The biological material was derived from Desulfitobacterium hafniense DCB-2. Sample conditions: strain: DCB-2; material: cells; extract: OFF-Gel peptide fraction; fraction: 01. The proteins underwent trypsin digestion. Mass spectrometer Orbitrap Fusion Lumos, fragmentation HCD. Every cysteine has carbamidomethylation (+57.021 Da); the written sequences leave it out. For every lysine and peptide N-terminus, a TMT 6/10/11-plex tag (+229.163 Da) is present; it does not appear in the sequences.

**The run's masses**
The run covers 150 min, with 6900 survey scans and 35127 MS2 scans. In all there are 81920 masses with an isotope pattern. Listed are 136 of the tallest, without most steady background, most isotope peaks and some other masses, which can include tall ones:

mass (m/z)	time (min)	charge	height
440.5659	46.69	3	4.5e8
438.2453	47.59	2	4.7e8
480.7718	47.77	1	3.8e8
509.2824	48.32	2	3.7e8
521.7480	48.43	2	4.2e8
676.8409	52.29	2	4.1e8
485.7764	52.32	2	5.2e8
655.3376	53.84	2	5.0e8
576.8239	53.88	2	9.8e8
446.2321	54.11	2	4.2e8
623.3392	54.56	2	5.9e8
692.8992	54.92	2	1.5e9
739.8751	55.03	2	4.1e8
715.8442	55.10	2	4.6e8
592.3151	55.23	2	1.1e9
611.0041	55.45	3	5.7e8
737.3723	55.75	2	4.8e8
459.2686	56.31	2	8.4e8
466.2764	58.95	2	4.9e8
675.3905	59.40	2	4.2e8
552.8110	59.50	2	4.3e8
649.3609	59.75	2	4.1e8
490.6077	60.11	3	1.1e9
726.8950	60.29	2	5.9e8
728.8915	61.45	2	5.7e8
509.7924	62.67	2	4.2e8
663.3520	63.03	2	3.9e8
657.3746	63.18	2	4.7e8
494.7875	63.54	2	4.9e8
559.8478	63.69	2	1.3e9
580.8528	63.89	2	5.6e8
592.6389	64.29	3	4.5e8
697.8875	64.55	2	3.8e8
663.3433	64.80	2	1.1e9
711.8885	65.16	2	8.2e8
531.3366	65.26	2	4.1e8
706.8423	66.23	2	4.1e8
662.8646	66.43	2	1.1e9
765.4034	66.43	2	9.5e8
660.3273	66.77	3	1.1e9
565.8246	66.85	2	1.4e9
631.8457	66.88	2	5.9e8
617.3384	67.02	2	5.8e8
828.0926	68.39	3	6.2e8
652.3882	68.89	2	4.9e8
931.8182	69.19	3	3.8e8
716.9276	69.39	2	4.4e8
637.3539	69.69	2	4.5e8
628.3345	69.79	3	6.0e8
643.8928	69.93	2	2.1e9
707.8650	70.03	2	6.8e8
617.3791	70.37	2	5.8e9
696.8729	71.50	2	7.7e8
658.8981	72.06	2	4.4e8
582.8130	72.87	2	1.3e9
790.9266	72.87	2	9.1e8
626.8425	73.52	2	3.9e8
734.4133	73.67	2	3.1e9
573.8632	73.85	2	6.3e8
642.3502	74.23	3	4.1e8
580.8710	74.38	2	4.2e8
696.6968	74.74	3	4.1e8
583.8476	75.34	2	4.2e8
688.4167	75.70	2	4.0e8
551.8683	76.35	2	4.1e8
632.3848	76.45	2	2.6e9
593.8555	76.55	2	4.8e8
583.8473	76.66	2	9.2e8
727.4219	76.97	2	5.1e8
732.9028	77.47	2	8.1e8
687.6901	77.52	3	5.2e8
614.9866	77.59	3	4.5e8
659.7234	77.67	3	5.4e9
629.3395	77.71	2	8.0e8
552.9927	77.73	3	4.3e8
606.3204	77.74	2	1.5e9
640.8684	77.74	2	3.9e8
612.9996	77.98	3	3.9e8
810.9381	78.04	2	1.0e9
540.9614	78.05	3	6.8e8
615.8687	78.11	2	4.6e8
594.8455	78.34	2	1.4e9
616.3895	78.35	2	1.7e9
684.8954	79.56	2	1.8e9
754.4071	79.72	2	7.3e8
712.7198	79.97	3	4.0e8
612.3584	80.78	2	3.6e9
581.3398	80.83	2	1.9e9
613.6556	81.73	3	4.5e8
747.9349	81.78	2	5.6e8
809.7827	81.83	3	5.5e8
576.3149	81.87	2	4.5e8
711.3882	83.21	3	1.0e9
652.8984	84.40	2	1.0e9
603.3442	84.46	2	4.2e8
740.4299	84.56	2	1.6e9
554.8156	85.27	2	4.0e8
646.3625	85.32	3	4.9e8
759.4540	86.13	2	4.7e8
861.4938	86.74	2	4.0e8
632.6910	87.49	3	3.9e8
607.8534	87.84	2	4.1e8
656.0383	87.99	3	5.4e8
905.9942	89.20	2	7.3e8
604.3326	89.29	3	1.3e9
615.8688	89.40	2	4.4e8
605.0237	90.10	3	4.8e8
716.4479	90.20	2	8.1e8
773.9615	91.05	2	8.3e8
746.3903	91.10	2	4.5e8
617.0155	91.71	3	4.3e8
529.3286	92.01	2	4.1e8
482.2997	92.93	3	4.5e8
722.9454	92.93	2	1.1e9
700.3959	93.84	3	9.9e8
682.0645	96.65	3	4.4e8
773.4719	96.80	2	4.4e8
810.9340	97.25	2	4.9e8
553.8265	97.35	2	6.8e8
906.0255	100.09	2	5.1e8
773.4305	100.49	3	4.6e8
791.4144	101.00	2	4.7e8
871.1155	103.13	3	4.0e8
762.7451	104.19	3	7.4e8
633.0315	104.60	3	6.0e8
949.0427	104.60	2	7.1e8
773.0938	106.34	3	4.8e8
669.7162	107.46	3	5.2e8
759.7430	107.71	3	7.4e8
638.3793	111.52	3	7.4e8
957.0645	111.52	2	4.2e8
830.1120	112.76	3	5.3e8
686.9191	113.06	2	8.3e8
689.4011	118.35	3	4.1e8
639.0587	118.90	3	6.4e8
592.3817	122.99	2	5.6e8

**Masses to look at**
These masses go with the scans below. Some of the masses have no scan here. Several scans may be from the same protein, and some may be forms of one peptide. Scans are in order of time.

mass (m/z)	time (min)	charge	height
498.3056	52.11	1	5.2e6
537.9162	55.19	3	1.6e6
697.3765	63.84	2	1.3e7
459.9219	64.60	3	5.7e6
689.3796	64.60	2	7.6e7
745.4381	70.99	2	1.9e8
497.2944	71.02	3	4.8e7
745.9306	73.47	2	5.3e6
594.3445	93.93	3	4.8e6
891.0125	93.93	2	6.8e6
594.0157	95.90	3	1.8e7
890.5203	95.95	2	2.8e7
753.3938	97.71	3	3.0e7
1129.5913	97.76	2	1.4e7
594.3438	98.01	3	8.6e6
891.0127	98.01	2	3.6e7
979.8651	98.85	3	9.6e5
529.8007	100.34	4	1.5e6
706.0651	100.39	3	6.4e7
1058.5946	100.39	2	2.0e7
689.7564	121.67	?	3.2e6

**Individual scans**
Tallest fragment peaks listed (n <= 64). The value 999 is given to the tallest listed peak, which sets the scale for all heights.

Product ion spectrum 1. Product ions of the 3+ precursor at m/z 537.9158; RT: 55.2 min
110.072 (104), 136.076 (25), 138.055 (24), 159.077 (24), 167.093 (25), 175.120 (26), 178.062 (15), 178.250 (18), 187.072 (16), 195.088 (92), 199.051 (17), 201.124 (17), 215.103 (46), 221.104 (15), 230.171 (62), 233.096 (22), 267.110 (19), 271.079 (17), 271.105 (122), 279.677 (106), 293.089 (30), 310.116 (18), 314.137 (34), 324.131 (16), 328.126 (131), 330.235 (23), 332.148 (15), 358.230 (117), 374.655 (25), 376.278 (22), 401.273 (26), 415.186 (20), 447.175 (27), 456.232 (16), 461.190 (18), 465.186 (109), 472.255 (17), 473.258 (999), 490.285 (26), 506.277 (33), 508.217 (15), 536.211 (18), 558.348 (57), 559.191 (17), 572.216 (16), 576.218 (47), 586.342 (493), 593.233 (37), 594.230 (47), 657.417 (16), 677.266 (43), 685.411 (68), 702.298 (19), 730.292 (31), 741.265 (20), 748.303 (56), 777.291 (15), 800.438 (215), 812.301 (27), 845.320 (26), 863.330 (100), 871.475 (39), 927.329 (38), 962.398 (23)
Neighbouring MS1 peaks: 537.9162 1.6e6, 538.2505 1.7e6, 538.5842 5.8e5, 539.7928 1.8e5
Best match: QDIVDAM(ox)EHGHD (very high)
From: Adenylate kinase (adk, B8G1Y7)
Labelled peaks: 271.105 [y2], 328.126 [y3], 465.186 [y4], 233.096 [y4^2], 594.230 [y5], 741.265 [y6], 812.301 [y7], 927.329 [y8], 358.230 [b1], 473.258 [b2], 586.342 [b3], 685.411 [b4], 800.438 [b5], 871.475 [b6], 310.116 [y3-H2O], 447.175 [y4-H2O], 576.218 [y5-H2O], 677.266 [y6-CH4SO], 748.303 [y7-CH4SO], 863.330 [y8-CH4SO], 962.398 [y9-CH4SO], 456.232 [b2-NH3], 330.235 [a1], 558.348 [a3], 657.417 [a4], 159.077 [internal DA-CO], 167.093 [internal HG-CO], 187.072 [internal DA], 195.088 [internal HG], 215.103 [internal VD], 267.110 [internal EH], 324.131 [internal EHG], 332.148 [internal HGH], 461.190 [internal EHGH], 110.072 [Imm-H], 230.171 [intact tag]

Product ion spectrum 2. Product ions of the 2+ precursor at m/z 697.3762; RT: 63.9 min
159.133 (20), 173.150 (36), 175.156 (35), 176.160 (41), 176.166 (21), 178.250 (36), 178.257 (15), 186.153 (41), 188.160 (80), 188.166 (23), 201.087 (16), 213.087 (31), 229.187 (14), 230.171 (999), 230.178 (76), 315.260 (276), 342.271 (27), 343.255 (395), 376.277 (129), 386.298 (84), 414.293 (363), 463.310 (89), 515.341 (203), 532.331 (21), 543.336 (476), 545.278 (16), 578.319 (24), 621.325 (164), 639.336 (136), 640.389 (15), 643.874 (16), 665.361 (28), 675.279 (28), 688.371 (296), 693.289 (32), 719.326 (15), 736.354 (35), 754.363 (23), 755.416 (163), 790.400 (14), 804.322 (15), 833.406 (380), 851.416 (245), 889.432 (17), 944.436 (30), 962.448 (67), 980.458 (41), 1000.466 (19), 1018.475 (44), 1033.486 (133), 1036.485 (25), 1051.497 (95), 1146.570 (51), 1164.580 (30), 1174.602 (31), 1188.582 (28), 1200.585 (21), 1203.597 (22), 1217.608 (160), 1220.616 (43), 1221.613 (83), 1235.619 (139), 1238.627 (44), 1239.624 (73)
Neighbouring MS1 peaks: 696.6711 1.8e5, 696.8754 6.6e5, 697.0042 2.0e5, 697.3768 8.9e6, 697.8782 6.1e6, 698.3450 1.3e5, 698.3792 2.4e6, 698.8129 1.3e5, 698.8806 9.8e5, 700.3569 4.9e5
Best match: unassigned

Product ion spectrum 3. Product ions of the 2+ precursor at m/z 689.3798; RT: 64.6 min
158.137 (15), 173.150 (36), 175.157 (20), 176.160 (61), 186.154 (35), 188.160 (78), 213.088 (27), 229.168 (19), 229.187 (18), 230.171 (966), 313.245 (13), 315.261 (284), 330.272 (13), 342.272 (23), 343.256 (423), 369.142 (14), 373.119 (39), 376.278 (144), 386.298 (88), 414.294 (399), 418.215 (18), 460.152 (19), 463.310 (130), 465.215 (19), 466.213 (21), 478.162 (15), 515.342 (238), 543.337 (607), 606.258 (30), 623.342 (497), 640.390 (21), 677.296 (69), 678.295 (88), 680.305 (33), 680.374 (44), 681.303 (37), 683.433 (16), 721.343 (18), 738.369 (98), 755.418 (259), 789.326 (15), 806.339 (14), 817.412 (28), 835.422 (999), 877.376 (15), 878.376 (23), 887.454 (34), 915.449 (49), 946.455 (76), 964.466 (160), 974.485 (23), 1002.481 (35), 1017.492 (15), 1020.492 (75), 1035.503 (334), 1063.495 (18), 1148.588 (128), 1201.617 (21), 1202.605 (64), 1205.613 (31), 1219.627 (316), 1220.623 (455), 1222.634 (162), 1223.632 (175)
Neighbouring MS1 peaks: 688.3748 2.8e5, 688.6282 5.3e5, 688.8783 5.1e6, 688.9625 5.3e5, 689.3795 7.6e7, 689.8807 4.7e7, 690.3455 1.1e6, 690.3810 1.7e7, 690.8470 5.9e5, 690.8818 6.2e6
Best match: LAEPDCSK (very high)
From: Adenylate kinase (adk, B8G1Y7)
Labelled peaks: 376.278 [y1], 463.310 [y2], 623.342 [y3], 738.369 [y4], 835.422 [y5], 418.215 [y5^2], 964.466 [y6], 1035.503 [y7], 343.256 [b1], 414.294 [b2], 543.337 [b3], 640.390 [b4], 755.418 [b5], 915.449 [b6], 1002.481 [b7], 721.343 [y4-NH3], 817.412 [y5-H2O], 946.455 [y6-H2O], 1017.492 [y7-H2O], 315.261 [a1], 386.298 [a2], 515.342 [a3], 887.454 [a6], 974.485 [a7], 680.374 [prec-H2O^2], 213.088 [internal PD], 373.119 [internal PDC], 460.152 [internal PDCS], 230.171 [intact tag]

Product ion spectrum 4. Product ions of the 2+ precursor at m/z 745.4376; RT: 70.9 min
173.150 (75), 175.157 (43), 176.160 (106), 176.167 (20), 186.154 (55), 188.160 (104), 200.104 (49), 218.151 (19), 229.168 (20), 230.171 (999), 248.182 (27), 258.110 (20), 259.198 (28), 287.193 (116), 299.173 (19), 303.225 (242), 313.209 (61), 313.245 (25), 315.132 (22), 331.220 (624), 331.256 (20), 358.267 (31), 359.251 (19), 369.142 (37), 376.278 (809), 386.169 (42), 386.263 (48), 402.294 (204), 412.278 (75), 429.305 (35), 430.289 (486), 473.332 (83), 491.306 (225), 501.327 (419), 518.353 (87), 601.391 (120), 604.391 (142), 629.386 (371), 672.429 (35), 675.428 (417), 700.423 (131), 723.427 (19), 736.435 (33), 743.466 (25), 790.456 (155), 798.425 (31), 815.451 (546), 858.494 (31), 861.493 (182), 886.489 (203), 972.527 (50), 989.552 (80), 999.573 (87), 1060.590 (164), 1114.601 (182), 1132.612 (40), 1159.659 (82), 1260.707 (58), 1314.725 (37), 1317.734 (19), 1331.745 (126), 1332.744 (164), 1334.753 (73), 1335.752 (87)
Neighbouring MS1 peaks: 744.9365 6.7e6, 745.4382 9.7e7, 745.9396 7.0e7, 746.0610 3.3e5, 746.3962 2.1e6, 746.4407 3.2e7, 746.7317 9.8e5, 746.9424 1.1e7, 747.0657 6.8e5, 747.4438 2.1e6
Best match: TVAQADALDK (very high)
From: Adenylate kinase (adk, B8G1Y7)
Labelled peaks: 376.278 [y1], 491.306 [y2], 604.391 [y3], 675.428 [y4], 790.456 [y5], 861.493 [y6], 989.552 [y7], 1060.590 [y8], 1159.659 [y9], 331.220 [b1], 430.289 [b2], 501.327 [b3], 629.386 [b4], 700.423 [b5], 815.451 [b6], 886.489 [b7], 999.573 [b8], 1114.601 [b9], 358.267 [y1-H2O], 359.251 [y1-NH3], 972.527 [y7-NH3], 412.278 [b2-H2O], 798.425 [b6-NH3], 303.225 [a1], 402.294 [a2], 473.332 [a3], 601.391 [a4], 672.429 [a5], 858.494 [a7], 736.435 [prec-H2O^2], 200.104 [internal AQ], 258.110 [internal ADA], 299.173 [internal VAQ], 315.132 [internal QAD], 386.169 [internal AQAD], 230.171 [intact tag]

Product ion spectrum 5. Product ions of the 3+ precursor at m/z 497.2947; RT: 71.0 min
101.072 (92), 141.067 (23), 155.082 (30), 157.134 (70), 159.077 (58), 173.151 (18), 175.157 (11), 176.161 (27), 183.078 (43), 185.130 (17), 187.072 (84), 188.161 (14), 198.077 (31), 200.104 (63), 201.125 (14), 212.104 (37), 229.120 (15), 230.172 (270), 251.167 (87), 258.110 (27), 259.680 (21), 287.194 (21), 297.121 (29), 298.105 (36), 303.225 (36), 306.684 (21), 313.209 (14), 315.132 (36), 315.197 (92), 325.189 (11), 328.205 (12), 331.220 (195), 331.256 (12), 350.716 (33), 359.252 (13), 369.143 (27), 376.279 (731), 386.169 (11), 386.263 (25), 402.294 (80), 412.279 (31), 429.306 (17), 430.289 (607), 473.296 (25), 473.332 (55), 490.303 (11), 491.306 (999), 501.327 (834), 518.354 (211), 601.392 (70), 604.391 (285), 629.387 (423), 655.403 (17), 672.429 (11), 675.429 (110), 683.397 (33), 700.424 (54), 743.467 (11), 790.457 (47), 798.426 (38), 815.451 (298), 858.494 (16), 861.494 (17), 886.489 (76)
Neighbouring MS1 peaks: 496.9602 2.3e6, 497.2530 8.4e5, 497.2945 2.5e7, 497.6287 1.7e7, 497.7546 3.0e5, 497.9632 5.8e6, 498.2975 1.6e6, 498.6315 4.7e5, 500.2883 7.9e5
The same neutral mass as scan 4, in a different charge state and at about the same time. Recurring here: scan 4's b6, b7, y1, y2, y3, y4, y5 and y6.
Best match: TVAQADALDK (very high)
From: Adenylate kinase (adk, B8G1Y7)
Labelled peaks: 376.279 [y1], 491.306 [y2], 604.391 [y3], 675.429 [y4], 790.457 [y5], 861.494 [y6], 331.220 [b1], 430.289 [b2], 501.327 [b3], 629.387 [b4], 700.424 [b5], 815.451 [b6], 886.489 [b7], 359.252 [y1-NH3], 473.296 [y2-H2O], 412.279 [b2-H2O], 683.397 [b5-NH3], 798.426 [b6-NH3], 303.225 [a1], 402.294 [a2], 473.332 [a3], 601.392 [a4], 672.429 [a5], 858.494 [a7], 157.134 [internal AL-CO], 159.077 [internal AD-CO], 185.130 [internal AL], 187.072 [internal AD], 200.104 [internal AQ], 201.125 [internal LD-CO], 229.120 [internal LD], 258.110 [internal ADA], 315.132 [internal QAD], 386.169 [internal AQAD], 101.072 [Imm-Q], 230.172 [intact tag]

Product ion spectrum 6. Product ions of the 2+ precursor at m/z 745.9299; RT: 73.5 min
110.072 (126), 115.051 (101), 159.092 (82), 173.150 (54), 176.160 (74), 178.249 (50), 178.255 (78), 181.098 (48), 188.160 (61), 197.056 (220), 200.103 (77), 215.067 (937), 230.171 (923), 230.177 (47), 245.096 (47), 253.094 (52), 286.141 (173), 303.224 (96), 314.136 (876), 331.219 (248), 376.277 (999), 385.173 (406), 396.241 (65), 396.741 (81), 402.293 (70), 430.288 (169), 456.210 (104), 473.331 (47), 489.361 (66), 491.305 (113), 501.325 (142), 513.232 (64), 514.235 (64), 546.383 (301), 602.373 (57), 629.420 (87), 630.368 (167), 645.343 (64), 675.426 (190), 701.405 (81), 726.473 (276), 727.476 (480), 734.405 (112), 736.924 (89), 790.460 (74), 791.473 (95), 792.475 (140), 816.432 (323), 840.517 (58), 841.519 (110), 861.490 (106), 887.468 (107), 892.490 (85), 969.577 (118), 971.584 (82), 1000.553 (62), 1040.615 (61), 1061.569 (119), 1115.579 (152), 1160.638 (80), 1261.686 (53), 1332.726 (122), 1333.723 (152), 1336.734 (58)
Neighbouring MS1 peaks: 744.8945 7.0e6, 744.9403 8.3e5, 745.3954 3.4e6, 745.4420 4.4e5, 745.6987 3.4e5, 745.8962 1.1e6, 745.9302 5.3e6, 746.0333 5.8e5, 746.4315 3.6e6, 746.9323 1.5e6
Relative to scan 5, this peptide measures about 0.98 Da heavier. The peaks in common include scan 5's b1, b2, b3, y1, y2, y4, y5 and y6. Shifted by that mass: that scan's b4 to 630.368, b5 to 701.405, b6 to 816.432, b7 to 887.468.
Best match: TVAQ(deam)ADALDK (very high)
From: Adenylate kinase (adk, B8G1Y7)
Labelled peaks: 376.277 [y1], 491.305 [y2], 675.426 [y4], 790.460 [y5], 861.490 [y6], 1061.569 [y8], 1160.638 [y9], 331.219 [b1], 430.288 [b2], 501.325 [b3], 630.368 [b4], 701.405 [b5], 816.432 [b6], 887.468 [b7], 1000.553 [b8], 1115.579 [b9], 303.224 [a1], 402.293 [a2], 473.331 [a3], 602.373 [a4], 736.924 [prec-H2O^2], 230.171 [intact tag]

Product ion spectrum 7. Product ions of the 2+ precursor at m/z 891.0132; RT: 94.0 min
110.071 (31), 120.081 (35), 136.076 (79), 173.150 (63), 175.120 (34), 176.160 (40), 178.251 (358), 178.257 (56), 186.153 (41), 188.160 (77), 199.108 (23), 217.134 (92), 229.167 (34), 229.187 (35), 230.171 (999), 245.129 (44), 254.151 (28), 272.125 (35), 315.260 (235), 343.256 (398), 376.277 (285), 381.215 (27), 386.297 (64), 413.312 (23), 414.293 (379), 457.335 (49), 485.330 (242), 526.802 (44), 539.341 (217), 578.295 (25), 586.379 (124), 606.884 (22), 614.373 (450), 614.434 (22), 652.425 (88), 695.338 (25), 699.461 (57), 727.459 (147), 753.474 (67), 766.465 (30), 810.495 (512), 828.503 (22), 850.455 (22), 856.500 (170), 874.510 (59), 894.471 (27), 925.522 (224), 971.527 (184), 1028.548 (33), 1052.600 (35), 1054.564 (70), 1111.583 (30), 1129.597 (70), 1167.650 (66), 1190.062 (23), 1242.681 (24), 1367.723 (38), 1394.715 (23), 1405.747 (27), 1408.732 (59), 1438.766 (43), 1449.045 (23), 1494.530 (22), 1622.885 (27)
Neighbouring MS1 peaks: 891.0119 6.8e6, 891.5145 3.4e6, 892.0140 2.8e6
Best match: LAAELEN(deam)GTLYK (very high)
From: Rubrerythrin (Dhaf_0382, B8G1S6)
Labelled peaks: 376.277 [y1], 539.341 [y2], 652.425 [y3], 753.474 [y4], 810.495 [y5], 925.522 [y6], 1054.564 [y7], 1167.650 [y8], 1367.723 [y10], 1438.766 [y11], 343.256 [b1], 414.293 [b2], 485.330 [b3], 614.373 [b4], 727.459 [b5], 856.500 [b6], 971.527 [b7], 1028.548 [b8], 1129.597 [b9], 1242.681 [b10], 1405.747 [b11], 1111.583 [b9-H2O], 315.260 [a1], 386.297 [a2], 457.335 [a3], 586.379 [a4], 699.461 [a5], 828.503 [a6], 272.125 [internal AAE], 136.076 [Imm-Y], 230.171 [intact tag]

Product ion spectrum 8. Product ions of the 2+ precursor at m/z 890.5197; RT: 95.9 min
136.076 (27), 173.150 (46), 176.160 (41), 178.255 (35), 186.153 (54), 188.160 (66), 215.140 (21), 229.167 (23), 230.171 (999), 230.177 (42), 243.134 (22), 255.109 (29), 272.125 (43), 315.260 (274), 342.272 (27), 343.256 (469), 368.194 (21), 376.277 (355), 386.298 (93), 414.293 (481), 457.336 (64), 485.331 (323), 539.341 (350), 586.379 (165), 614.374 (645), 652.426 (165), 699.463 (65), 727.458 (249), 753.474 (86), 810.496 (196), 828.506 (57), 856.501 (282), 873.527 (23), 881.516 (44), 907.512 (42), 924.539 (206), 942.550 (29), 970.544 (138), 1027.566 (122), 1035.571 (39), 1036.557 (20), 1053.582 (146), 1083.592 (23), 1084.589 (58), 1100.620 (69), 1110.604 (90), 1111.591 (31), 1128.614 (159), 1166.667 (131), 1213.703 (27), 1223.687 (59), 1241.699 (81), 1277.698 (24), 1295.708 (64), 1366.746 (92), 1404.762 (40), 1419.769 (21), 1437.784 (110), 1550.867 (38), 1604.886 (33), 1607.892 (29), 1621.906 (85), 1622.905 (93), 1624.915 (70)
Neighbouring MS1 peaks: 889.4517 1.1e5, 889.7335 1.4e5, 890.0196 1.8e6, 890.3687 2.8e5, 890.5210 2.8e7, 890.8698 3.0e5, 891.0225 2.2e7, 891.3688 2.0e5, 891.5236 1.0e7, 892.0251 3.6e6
Against scan 7, this peptide measures about 0.99 Da lighter. Shared peaks include scan 7's b4, b5, b6, y1, y2, y3, y4 and y5. Moved by the same mass: that scan's b7 to 970.544, b8 to 1027.566, b9 to 1128.614, b10 to 1241.699, b11 to 1404.762.
Best match: LAAELENGTLYK (very high)
From: Rubrerythrin (Dhaf_0382, B8G1S6)
Labelled peaks: 376.277 [y1], 539.341 [y2], 652.426 [y3], 753.474 [y4], 810.496 [y5], 924.539 [y6], 1053.582 [y7], 1166.667 [y8], 1295.708 [y9], 1366.746 [y10], 1437.784 [y11], 343.256 [b1], 414.293 [b2], 485.331 [b3], 614.374 [b4], 727.458 [b5], 856.501 [b6], 970.544 [b7], 1027.566 [b8], 1128.614 [b9], 1241.699 [b10], 1404.762 [b11], 907.512 [y6-NH3], 1035.571 [y7-H2O], 1036.557 [y7-NH3], 1277.698 [y9-H2O], 1419.769 [y11-H2O], 1110.604 [b9-H2O], 1111.591 [b9-NH3], 1223.687 [b10-H2O], 315.260 [a1], 386.298 [a2], 457.336 [a3], 586.379 [a4], 699.463 [a5], 828.506 [a6], 942.550 [a7], 1100.620 [a9], 1213.703 [a10], 881.516 [prec-H2O^2], 215.140 [internal TL], 243.134 [internal EL], 272.125 [internal AAE], 136.076 [Imm-Y], 230.171 [intact tag]

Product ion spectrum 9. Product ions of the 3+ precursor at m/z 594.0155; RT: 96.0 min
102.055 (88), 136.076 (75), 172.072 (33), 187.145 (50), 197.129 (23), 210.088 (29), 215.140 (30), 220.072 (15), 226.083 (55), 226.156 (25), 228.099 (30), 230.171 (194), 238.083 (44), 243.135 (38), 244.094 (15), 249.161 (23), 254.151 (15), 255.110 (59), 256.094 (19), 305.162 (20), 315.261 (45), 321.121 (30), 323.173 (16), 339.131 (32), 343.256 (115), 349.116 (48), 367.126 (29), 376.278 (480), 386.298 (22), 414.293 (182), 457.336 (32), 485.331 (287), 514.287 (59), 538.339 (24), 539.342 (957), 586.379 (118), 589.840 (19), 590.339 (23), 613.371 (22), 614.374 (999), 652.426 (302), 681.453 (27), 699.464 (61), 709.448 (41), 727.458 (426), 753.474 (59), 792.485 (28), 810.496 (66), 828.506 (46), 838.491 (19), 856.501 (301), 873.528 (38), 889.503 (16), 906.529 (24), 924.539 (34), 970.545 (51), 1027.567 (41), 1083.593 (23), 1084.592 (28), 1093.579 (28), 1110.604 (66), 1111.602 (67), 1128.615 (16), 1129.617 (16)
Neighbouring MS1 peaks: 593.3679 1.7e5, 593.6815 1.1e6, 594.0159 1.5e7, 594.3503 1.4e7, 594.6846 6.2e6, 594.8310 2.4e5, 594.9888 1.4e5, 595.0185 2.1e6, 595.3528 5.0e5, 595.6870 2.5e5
Same neutral mass as scan 8, in a different charge state and at about the same time. The peaks in common include scan 8's b8, b9, y1, y2, y3, y4, y5 and y6.
Best match: LAAELENGTLYK (very high)
From: Rubrerythrin (Dhaf_0382, B8G1S6)
Labelled peaks: 376.278 [y1], 539.342 [y2], 652.426 [y3], 753.474 [y4], 810.496 [y5], 924.539 [y6], 343.256 [b1], 414.293 [b2], 485.331 [b3], 614.374 [b4], 727.458 [b5], 856.501 [b6], 970.545 [b7], 1027.567 [b8], 1128.615 [b9], 792.485 [y5-H2O], 906.529 [y6-H2O], 709.448 [b5-H2O], 838.491 [b6-H2O], 1110.604 [b9-H2O], 315.261 [a1], 386.298 [a2], 457.336 [a3], 586.379 [a4], 699.464 [a5], 828.506 [a6], 172.072 [internal NG], 187.145 [internal TL-CO], 197.129 [internal TL-H2O], 215.140 [internal TL], 226.083 [internal EN-H2O], 243.135 [internal EL], 244.094 [internal EN], 102.055 [Imm-E], 136.076 [Imm-Y], 230.171 [intact tag], 1111.602 [b9-H2O 13C], 1129.617 [b9 13C]

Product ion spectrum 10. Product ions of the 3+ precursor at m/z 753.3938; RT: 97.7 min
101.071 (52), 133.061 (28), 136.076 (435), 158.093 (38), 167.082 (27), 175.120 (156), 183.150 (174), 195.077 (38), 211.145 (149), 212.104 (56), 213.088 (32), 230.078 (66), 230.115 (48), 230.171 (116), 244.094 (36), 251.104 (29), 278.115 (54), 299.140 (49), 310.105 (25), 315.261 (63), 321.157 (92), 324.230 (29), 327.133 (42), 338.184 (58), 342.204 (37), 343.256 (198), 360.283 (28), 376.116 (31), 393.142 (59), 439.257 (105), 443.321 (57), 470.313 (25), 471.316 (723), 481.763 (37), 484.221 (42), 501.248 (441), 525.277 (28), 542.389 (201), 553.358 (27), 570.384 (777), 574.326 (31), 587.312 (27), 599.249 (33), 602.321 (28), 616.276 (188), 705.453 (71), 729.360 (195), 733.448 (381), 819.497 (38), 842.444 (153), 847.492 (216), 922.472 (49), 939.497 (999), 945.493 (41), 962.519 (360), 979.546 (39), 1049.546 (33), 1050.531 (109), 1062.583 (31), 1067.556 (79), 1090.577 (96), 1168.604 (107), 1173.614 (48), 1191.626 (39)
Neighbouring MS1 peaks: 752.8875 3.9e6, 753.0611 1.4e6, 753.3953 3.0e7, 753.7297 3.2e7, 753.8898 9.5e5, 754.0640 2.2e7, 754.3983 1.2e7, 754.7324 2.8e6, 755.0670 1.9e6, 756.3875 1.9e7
Best match: LQVYNDQTQPLIDYYR (very high)
From: Adenylate kinase (adk, B8G1Y7)
Labelled peaks: 175.120 [y1], 338.184 [y2], 501.248 [y3], 616.276 [y4], 729.360 [y5], 842.444 [y6], 939.497 [y7], 1067.556 [y8], 1168.604 [y9], 343.256 [b1], 471.316 [b2], 570.384 [b3], 733.448 [b4], 847.492 [b5], 962.519 [b6], 1090.577 [b7], 1191.626 [b8], 158.093 [y1-NH3], 321.157 [y2-NH3], 484.221 [y3-NH3], 599.249 [y4-NH3], 922.472 [y7-NH3], 1049.546 [y8-H2O], 1050.531 [y8-NH3], 525.277 [y8-H2O^2], 553.358 [b3-NH3], 945.493 [b6-NH3], 1173.614 [b8-H2O], 315.261 [a1], 443.321 [a2], 542.389 [a3], 705.453 [a4], 819.497 [a5], 1062.583 [a7], 183.150 [internal PL-CO], 211.145 [internal PL], 212.104 [internal QT-H2O], 230.078 [internal ND], 230.115 [internal QT], 244.094 [internal DQ], 278.115 [internal YN], 299.140 [internal YY-CO], 324.230 [internal PLI], 327.133 [internal YY], 342.204 [internal LID], 393.142 [internal YND], 439.257 [internal PLID], 602.321 [internal PLIDY], 101.071 [Imm-Q], 136.076 [Imm-Y], 230.171 [intact tag]

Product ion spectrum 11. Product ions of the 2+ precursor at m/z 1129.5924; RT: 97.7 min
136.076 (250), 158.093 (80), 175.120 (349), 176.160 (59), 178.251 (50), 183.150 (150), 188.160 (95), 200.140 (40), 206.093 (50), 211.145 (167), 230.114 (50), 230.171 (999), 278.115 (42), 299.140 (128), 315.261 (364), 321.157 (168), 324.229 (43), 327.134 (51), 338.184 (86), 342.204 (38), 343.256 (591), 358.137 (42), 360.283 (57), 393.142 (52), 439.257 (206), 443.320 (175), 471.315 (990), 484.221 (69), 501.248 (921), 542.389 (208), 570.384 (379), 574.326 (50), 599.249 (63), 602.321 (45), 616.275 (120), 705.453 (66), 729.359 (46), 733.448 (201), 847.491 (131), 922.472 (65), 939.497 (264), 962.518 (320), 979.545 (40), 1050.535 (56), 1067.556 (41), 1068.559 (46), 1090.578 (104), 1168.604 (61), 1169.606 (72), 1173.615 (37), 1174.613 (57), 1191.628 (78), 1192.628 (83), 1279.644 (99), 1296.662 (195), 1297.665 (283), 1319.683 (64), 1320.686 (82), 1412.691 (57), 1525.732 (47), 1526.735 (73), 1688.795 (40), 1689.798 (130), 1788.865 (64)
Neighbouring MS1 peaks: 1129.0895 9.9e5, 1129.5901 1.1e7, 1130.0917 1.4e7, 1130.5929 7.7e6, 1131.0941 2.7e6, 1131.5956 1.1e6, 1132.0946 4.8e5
Same neutral mass as scan 10, in a different charge state and at about the same time. Shared peaks include scan 10's y1, y2, y3, y4, y5, y7, y8 and y9.
Best match: LQVYNDQTQPLIDYYR (very high)
From: Adenylate kinase (adk, B8G1Y7)
Labelled peaks: 175.120 [y1], 338.184 [y2], 501.248 [y3], 616.275 [y4], 729.359 [y5], 939.497 [y7], 1067.556 [y8], 1168.604 [y9], 1296.662 [y10], 1525.732 [y12], 1688.795 [y13], 343.256 [b1], 471.315 [b2], 570.384 [b3], 733.448 [b4], 847.491 [b5], 962.518 [b6], 1090.578 [b7], 1191.628 [b8], 1319.683 [b9], 158.093 [y1-NH3], 321.157 [y2-NH3], 484.221 [y3-NH3], 599.249 [y4-NH3], 922.472 [y7-NH3], 1050.535 [y8-NH3], 1279.644 [y10-NH3], 1173.615 [b8-H2O], 315.261 [a1], 443.320 [a2], 542.389 [a3], 705.453 [a4], 183.150 [internal PL-CO], 211.145 [internal PL], 230.114 [internal QT], 278.115 [internal YN], 299.140 [internal YY-CO], 324.229 [internal PLI], 327.134 [internal YY], 342.204 [internal LID], 358.137 [internal NDQ], 393.142 [internal YND], 439.257 [internal PLID], 602.321 [internal PLIDY], 136.076 [Imm-Y], 230.171 [intact tag], 1068.559 [y8 13C], 1169.606 [y9 13C], 1192.628 [b8 13C], 1297.665 [y10 13C], 1320.686 [b9 13C], 1526.735 [y12 13C]

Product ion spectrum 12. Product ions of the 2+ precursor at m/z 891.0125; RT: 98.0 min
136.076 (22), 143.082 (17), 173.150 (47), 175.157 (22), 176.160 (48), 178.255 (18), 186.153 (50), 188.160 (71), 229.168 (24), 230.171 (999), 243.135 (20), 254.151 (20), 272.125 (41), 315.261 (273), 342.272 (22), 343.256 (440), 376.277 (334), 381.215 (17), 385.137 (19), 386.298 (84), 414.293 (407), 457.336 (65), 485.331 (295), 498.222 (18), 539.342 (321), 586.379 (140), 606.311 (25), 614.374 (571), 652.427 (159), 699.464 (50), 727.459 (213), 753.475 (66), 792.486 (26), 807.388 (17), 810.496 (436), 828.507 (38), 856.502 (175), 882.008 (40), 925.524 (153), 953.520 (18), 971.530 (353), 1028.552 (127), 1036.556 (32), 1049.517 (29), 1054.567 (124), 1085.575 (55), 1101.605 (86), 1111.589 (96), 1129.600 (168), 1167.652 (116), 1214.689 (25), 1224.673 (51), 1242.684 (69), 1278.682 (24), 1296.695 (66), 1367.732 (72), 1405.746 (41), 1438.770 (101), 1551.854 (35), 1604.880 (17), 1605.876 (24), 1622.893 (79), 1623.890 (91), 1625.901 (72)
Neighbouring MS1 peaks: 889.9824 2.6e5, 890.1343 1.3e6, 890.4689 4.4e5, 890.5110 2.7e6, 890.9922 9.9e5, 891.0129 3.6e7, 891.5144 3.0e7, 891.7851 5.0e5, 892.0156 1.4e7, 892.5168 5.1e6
The same precursor as scan 7, but 4 min later. Shared peaks include that scan's y3, y4, y5, y6, y7, y8, y10 and y11.
Best match: LAAELEN(deam)GTLYK (very high)
From: Rubrerythrin (Dhaf_0382, B8G1S6)
Labelled peaks: 376.277 [y1], 539.342 [y2], 652.427 [y3], 753.475 [y4], 810.496 [y5], 925.524 [y6], 1054.567 [y7], 1167.652 [y8], 1296.695 [y9], 1367.732 [y10], 1438.770 [y11], 343.256 [b1], 414.293 [b2], 485.331 [b3], 614.374 [b4], 727.459 [b5], 856.502 [b6], 971.530 [b7], 1028.552 [b8], 1129.600 [b9], 1242.684 [b10], 1405.746 [b11], 792.486 [y5-H2O], 1036.556 [y7-H2O], 1278.682 [y9-H2O], 953.520 [b7-H2O], 1111.589 [b9-H2O], 1224.673 [b10-H2O], 315.261 [a1], 386.298 [a2], 457.336 [a3], 586.379 [a4], 699.464 [a5], 828.507 [a6], 1101.605 [a9], 1214.689 [a10], 882.008 [prec-H2O^2], 143.082 [internal AA], 243.135 [internal EL], 272.125 [internal AAE], 136.076 [Imm-Y], 230.171 [intact tag]

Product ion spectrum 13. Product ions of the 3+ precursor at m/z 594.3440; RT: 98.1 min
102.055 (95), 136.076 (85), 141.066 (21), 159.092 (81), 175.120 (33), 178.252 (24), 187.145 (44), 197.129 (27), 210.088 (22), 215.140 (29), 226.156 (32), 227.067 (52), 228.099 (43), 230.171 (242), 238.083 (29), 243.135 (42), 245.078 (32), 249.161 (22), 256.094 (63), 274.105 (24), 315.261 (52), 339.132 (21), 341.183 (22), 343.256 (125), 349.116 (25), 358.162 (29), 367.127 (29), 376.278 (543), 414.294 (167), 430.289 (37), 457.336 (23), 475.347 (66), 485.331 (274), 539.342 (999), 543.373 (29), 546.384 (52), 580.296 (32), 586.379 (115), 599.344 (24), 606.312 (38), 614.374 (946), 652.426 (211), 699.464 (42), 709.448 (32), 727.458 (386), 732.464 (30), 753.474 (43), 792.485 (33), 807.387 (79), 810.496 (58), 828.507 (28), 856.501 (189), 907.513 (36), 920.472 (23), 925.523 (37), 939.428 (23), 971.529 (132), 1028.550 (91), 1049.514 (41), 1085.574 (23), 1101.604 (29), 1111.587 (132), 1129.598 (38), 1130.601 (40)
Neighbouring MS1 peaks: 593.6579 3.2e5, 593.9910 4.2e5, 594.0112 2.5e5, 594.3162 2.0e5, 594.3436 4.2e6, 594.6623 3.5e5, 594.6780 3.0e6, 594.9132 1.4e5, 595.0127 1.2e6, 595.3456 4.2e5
The same neutral mass as scan 12, at another charge and at about the same time. Shared peaks include scan 12's b8, b9, y1, y2, y3, y4, y5 and y6.
Best match: LAAELEN(deam)GTLYK (very high)
From: Rubrerythrin (Dhaf_0382, B8G1S6)
Labelled peaks: 376.278 [y1], 539.342 [y2], 652.426 [y3], 753.474 [y4], 810.496 [y5], 925.523 [y6], 343.256 [b1], 414.294 [b2], 485.331 [b3], 614.374 [b4], 727.458 [b5], 856.501 [b6], 971.529 [b7], 1028.550 [b8], 1129.598 [b9], 792.485 [y5-H2O], 907.513 [y6-H2O], 709.448 [b5-H2O], 1111.587 [b9-H2O], 315.261 [a1], 457.336 [a3], 586.379 [a4], 699.464 [a5], 828.507 [a6], 1101.604 [a9], 187.145 [internal TL-CO], 197.129 [internal TL-H2O], 215.140 [internal TL], 227.067 [internal EN(deam)-H2O], 243.135 [internal EL], 245.078 [internal EN(deam)], 256.094 [internal N(deam)GT-H2O], 274.105 [internal N(deam)GT], 358.162 [internal LEN(deam)], 102.055 [Imm-E], 136.076 [Imm-Y], 230.171 [intact tag], 1130.601 [b9 13C]

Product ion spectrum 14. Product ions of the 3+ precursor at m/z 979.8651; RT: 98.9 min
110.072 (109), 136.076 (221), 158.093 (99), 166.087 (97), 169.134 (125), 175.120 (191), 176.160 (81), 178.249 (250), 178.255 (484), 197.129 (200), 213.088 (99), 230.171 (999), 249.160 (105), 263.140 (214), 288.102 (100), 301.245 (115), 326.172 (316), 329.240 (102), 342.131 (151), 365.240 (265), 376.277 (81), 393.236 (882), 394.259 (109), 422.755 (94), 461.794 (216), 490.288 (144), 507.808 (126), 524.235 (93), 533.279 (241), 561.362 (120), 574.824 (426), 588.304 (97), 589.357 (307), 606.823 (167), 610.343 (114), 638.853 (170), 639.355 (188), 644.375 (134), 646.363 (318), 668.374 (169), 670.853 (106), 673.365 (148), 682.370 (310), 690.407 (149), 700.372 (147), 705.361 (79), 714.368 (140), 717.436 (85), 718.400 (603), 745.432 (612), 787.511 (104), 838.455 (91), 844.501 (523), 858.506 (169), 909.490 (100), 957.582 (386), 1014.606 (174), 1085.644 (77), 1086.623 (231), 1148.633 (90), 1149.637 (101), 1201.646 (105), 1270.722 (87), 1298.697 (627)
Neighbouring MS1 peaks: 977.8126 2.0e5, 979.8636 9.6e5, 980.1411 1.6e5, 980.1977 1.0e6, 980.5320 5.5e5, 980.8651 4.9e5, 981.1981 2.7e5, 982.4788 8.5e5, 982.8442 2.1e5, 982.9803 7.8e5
Best match: AKEYM(ox)DAGSLVPDEVTIGIVAER (very high)
From: Adenylate kinase (adk, B8G1Y7)
Labelled peaks: 175.120 [y1], 644.375 [y6], 858.506 [y8], 957.582 [y9], 1086.623 [y10], 1201.646 [y11], 1298.697 [y12], 787.511 [b3], 394.259 [b3^2], 606.823 [b6^2], 670.853 [b8^2], 714.368 [b9^2], 158.093 [y1-NH3], 1148.633 [b6-CH4SO], 705.361 [b9-H2O^2], 342.131 [internal PDE], 136.076 [Imm-Y], 230.171 [intact tag], 1149.637 [b6-CH4SO 13C]

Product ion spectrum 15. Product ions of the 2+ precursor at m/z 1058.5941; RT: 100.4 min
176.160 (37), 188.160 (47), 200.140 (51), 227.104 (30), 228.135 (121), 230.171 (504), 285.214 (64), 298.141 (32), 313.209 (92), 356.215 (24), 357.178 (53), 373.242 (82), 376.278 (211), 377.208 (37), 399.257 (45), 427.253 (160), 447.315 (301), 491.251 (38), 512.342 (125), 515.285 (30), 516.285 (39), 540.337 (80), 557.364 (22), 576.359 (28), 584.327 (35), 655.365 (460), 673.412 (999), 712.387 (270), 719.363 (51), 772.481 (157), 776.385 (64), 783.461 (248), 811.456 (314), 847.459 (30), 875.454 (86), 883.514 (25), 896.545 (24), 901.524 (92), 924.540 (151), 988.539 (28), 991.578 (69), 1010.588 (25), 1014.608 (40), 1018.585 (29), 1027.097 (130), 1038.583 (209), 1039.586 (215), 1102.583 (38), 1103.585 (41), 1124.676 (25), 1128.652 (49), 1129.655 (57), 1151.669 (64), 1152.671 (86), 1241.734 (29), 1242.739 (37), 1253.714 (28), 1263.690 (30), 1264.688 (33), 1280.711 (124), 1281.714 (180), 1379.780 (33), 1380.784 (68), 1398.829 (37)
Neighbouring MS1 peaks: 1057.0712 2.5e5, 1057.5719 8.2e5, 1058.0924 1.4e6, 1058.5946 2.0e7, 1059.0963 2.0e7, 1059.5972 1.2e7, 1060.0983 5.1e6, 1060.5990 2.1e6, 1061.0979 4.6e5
Best match: M(ox)NLDGVINIEVPEAK (very high)
From: Adenylate kinase (adk, B8G1Y7)
Labelled peaks: 376.278 [y1], 447.315 [y2], 576.359 [y3], 673.412 [y4], 772.481 [y5], 901.524 [y6], 1014.608 [y7], 1128.652 [y8], 1241.734 [y9], 377.208 [b1], 491.251 [b2], 719.363 [b4], 776.385 [b5], 875.454 [b6], 988.539 [b7], 1102.583 [b8], 883.514 [y6-H2O], 427.253 [b2-CH4SO], 540.337 [b3-CH4SO], 655.365 [b4-CH4SO], 712.387 [b5-CH4SO], 811.456 [b6-CH4SO], 924.540 [b7-CH4SO], 1038.583 [b8-CH4SO], 1151.669 [b9-CH4SO], 1280.711 [b10-CH4SO], 1379.780 [b11-CH4SO], 847.459 [a6], 298.141 [internal PEA], 357.178 [internal NIE], 230.171 [intact tag], 1039.586 [b8-CH4SO 13C], 1103.585 [b8 13C], 1129.655 [y8 13C], 1152.671 [b9-CH4SO 13C], 1242.739 [y9 13C], 1281.714 [b10-CH4SO 13C]

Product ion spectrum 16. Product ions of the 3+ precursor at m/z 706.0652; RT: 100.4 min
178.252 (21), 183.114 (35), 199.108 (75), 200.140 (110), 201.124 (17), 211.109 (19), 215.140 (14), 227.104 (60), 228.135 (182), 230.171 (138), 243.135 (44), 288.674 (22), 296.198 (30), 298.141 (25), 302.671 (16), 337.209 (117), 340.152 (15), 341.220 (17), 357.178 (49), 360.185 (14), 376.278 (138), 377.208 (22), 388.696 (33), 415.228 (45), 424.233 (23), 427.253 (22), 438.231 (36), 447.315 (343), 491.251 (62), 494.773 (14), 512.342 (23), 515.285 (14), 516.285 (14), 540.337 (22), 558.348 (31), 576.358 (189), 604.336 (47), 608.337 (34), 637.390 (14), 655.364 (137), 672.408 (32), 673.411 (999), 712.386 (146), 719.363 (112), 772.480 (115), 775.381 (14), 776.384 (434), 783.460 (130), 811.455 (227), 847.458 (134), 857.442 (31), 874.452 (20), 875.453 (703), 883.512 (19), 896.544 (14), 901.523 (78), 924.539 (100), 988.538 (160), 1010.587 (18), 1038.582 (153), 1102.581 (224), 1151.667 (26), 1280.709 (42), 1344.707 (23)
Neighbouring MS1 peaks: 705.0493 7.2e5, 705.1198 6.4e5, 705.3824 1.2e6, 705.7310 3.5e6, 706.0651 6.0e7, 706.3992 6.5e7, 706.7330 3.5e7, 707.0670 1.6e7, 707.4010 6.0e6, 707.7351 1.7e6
Same neutral mass as scan 15, at another charge and at about the same time. Recurring here: scan 15's b7, b8, y1, y2, y3, y4, y5 and y6.
Best match: M(ox)NLDGVINIEVPEAK (very high)
From: Adenylate kinase (adk, B8G1Y7)
Labelled peaks: 376.278 [y1], 447.315 [y2], 576.358 [y3], 673.411 [y4], 337.209 [y4^2], 772.480 [y5], 901.523 [y6], 377.208 [b1], 491.251 [b2], 604.336 [b3], 719.363 [b4], 776.384 [b5], 875.453 [b6], 988.538 [b7], 1102.581 [b8], 1344.707 [b10], 558.348 [y3-H2O], 883.512 [y6-H2O], 427.253 [b2-CH4SO], 540.337 [b3-CH4SO], 655.364 [b4-CH4SO], 712.386 [b5-CH4SO], 811.455 [b6-CH4SO], 857.442 [b6-H2O], 924.539 [b7-CH4SO], 1038.582 [b8-CH4SO], 1151.667 [b9-CH4SO], 1280.709 [b10-CH4SO], 847.458 [a6], 199.108 [internal PE-CO], 200.140 [internal NL-CO], 215.140 [internal IE-CO], 227.104 [internal PE], 228.135 [internal NL], 243.135 [internal IE], 298.141 [internal PEA], 341.220 [internal INI], 357.178 [internal NIE], 230.171 [intact tag]

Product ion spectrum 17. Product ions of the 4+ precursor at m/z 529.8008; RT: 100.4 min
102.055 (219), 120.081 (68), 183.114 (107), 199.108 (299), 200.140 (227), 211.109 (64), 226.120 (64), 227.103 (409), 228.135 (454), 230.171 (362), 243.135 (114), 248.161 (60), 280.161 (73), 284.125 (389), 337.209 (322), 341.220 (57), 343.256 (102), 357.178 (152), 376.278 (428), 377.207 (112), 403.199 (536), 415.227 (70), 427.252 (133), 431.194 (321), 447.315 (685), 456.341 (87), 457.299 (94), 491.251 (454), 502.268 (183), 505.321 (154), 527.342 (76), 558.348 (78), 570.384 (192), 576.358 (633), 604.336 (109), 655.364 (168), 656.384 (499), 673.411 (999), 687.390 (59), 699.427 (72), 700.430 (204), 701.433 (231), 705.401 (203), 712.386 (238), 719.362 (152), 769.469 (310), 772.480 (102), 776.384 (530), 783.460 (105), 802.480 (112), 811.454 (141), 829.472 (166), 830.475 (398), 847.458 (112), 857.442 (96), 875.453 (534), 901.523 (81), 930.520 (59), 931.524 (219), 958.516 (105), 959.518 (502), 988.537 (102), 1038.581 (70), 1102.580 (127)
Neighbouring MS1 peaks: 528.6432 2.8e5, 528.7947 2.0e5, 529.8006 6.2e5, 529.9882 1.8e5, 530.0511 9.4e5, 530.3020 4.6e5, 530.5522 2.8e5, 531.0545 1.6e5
Same neutral mass as scan 16, at another charge and at about the same time. The peaks in common include scan 16's b8, y1, y2, y3, y4, y4^2, y5 and y6.
Best match: M(ox)NLDGVINIEVPEAK (very high)
From: Adenylate kinase (adk, B8G1Y7)
Labelled peaks: 376.278 [y1], 447.315 [y2], 576.358 [y3], 673.411 [y4], 337.209 [y4^2], 772.480 [y5], 901.523 [y6], 377.207 [b1], 491.251 [b2], 604.336 [b3], 719.362 [b4], 776.384 [b5], 875.453 [b6], 988.537 [b7], 1102.580 [b8], 558.348 [y3-H2O], 656.384 [y4-NH3], 427.252 [b2-CH4SO], 655.364 [b4-CH4SO], 712.386 [b5-CH4SO], 811.454 [b6-CH4SO], 857.442 [b6-H2O], 1038.581 [b8-CH4SO], 847.458 [a6], 199.108 [internal PE-CO], 200.140 [internal NL-CO], 227.103 [internal PE], 228.135 [internal NL], 243.135 [internal IE], 341.220 [internal INI], 357.178 [internal NIE], 102.055 [Imm-E], 230.171 [intact tag]

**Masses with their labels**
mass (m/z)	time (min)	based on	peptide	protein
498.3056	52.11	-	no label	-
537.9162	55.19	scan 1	QDIVDAM(ox)EHGHD	adk
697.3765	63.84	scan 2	no label	-
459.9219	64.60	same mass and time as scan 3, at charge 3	LAEPDCSK	adk
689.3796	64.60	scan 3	LAEPDCSK	adk
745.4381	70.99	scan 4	TVAQADALDK	adk
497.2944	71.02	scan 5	TVAQADALDK	adk
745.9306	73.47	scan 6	TVAQ(deam)ADALDK	adk
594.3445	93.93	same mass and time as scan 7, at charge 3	LAAELEN(deam)GTLYK	Rubrerythrin (B8G1S6)
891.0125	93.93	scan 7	LAAELEN(deam)GTLYK	Rubrerythrin (B8G1S6)
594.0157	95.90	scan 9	LAAELENGTLYK	Rubrerythrin (B8G1S6)
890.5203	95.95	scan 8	LAAELENGTLYK	Rubrerythrin (B8G1S6)
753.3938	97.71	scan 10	LQVYNDQTQPLIDYYR	adk
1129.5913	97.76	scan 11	LQVYNDQTQPLIDYYR	adk
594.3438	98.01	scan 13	LAAELEN(deam)GTLYK	Rubrerythrin (B8G1S6)
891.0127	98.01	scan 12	LAAELEN(deam)GTLYK	Rubrerythrin (B8G1S6)
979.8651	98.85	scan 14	AKEYM(ox)DAGSLVPDEVTIGIVAER	adk
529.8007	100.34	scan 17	M(ox)NLDGVINIEVPEAK	adk
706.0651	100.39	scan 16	M(ox)NLDGVINIEVPEAK	adk
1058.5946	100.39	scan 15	M(ox)NLDGVINIEVPEAK	adk
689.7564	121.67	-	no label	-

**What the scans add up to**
- Scans 1, 3, 4, 5, 6, 10, 11, 14, 15, 16 and 17: 6 peptides of Adenylate kinase (adk, B8G1Y7). These scans cover residues 49-79, 89-98, 105-119, 172-187 and 206-217 of its 217 residues.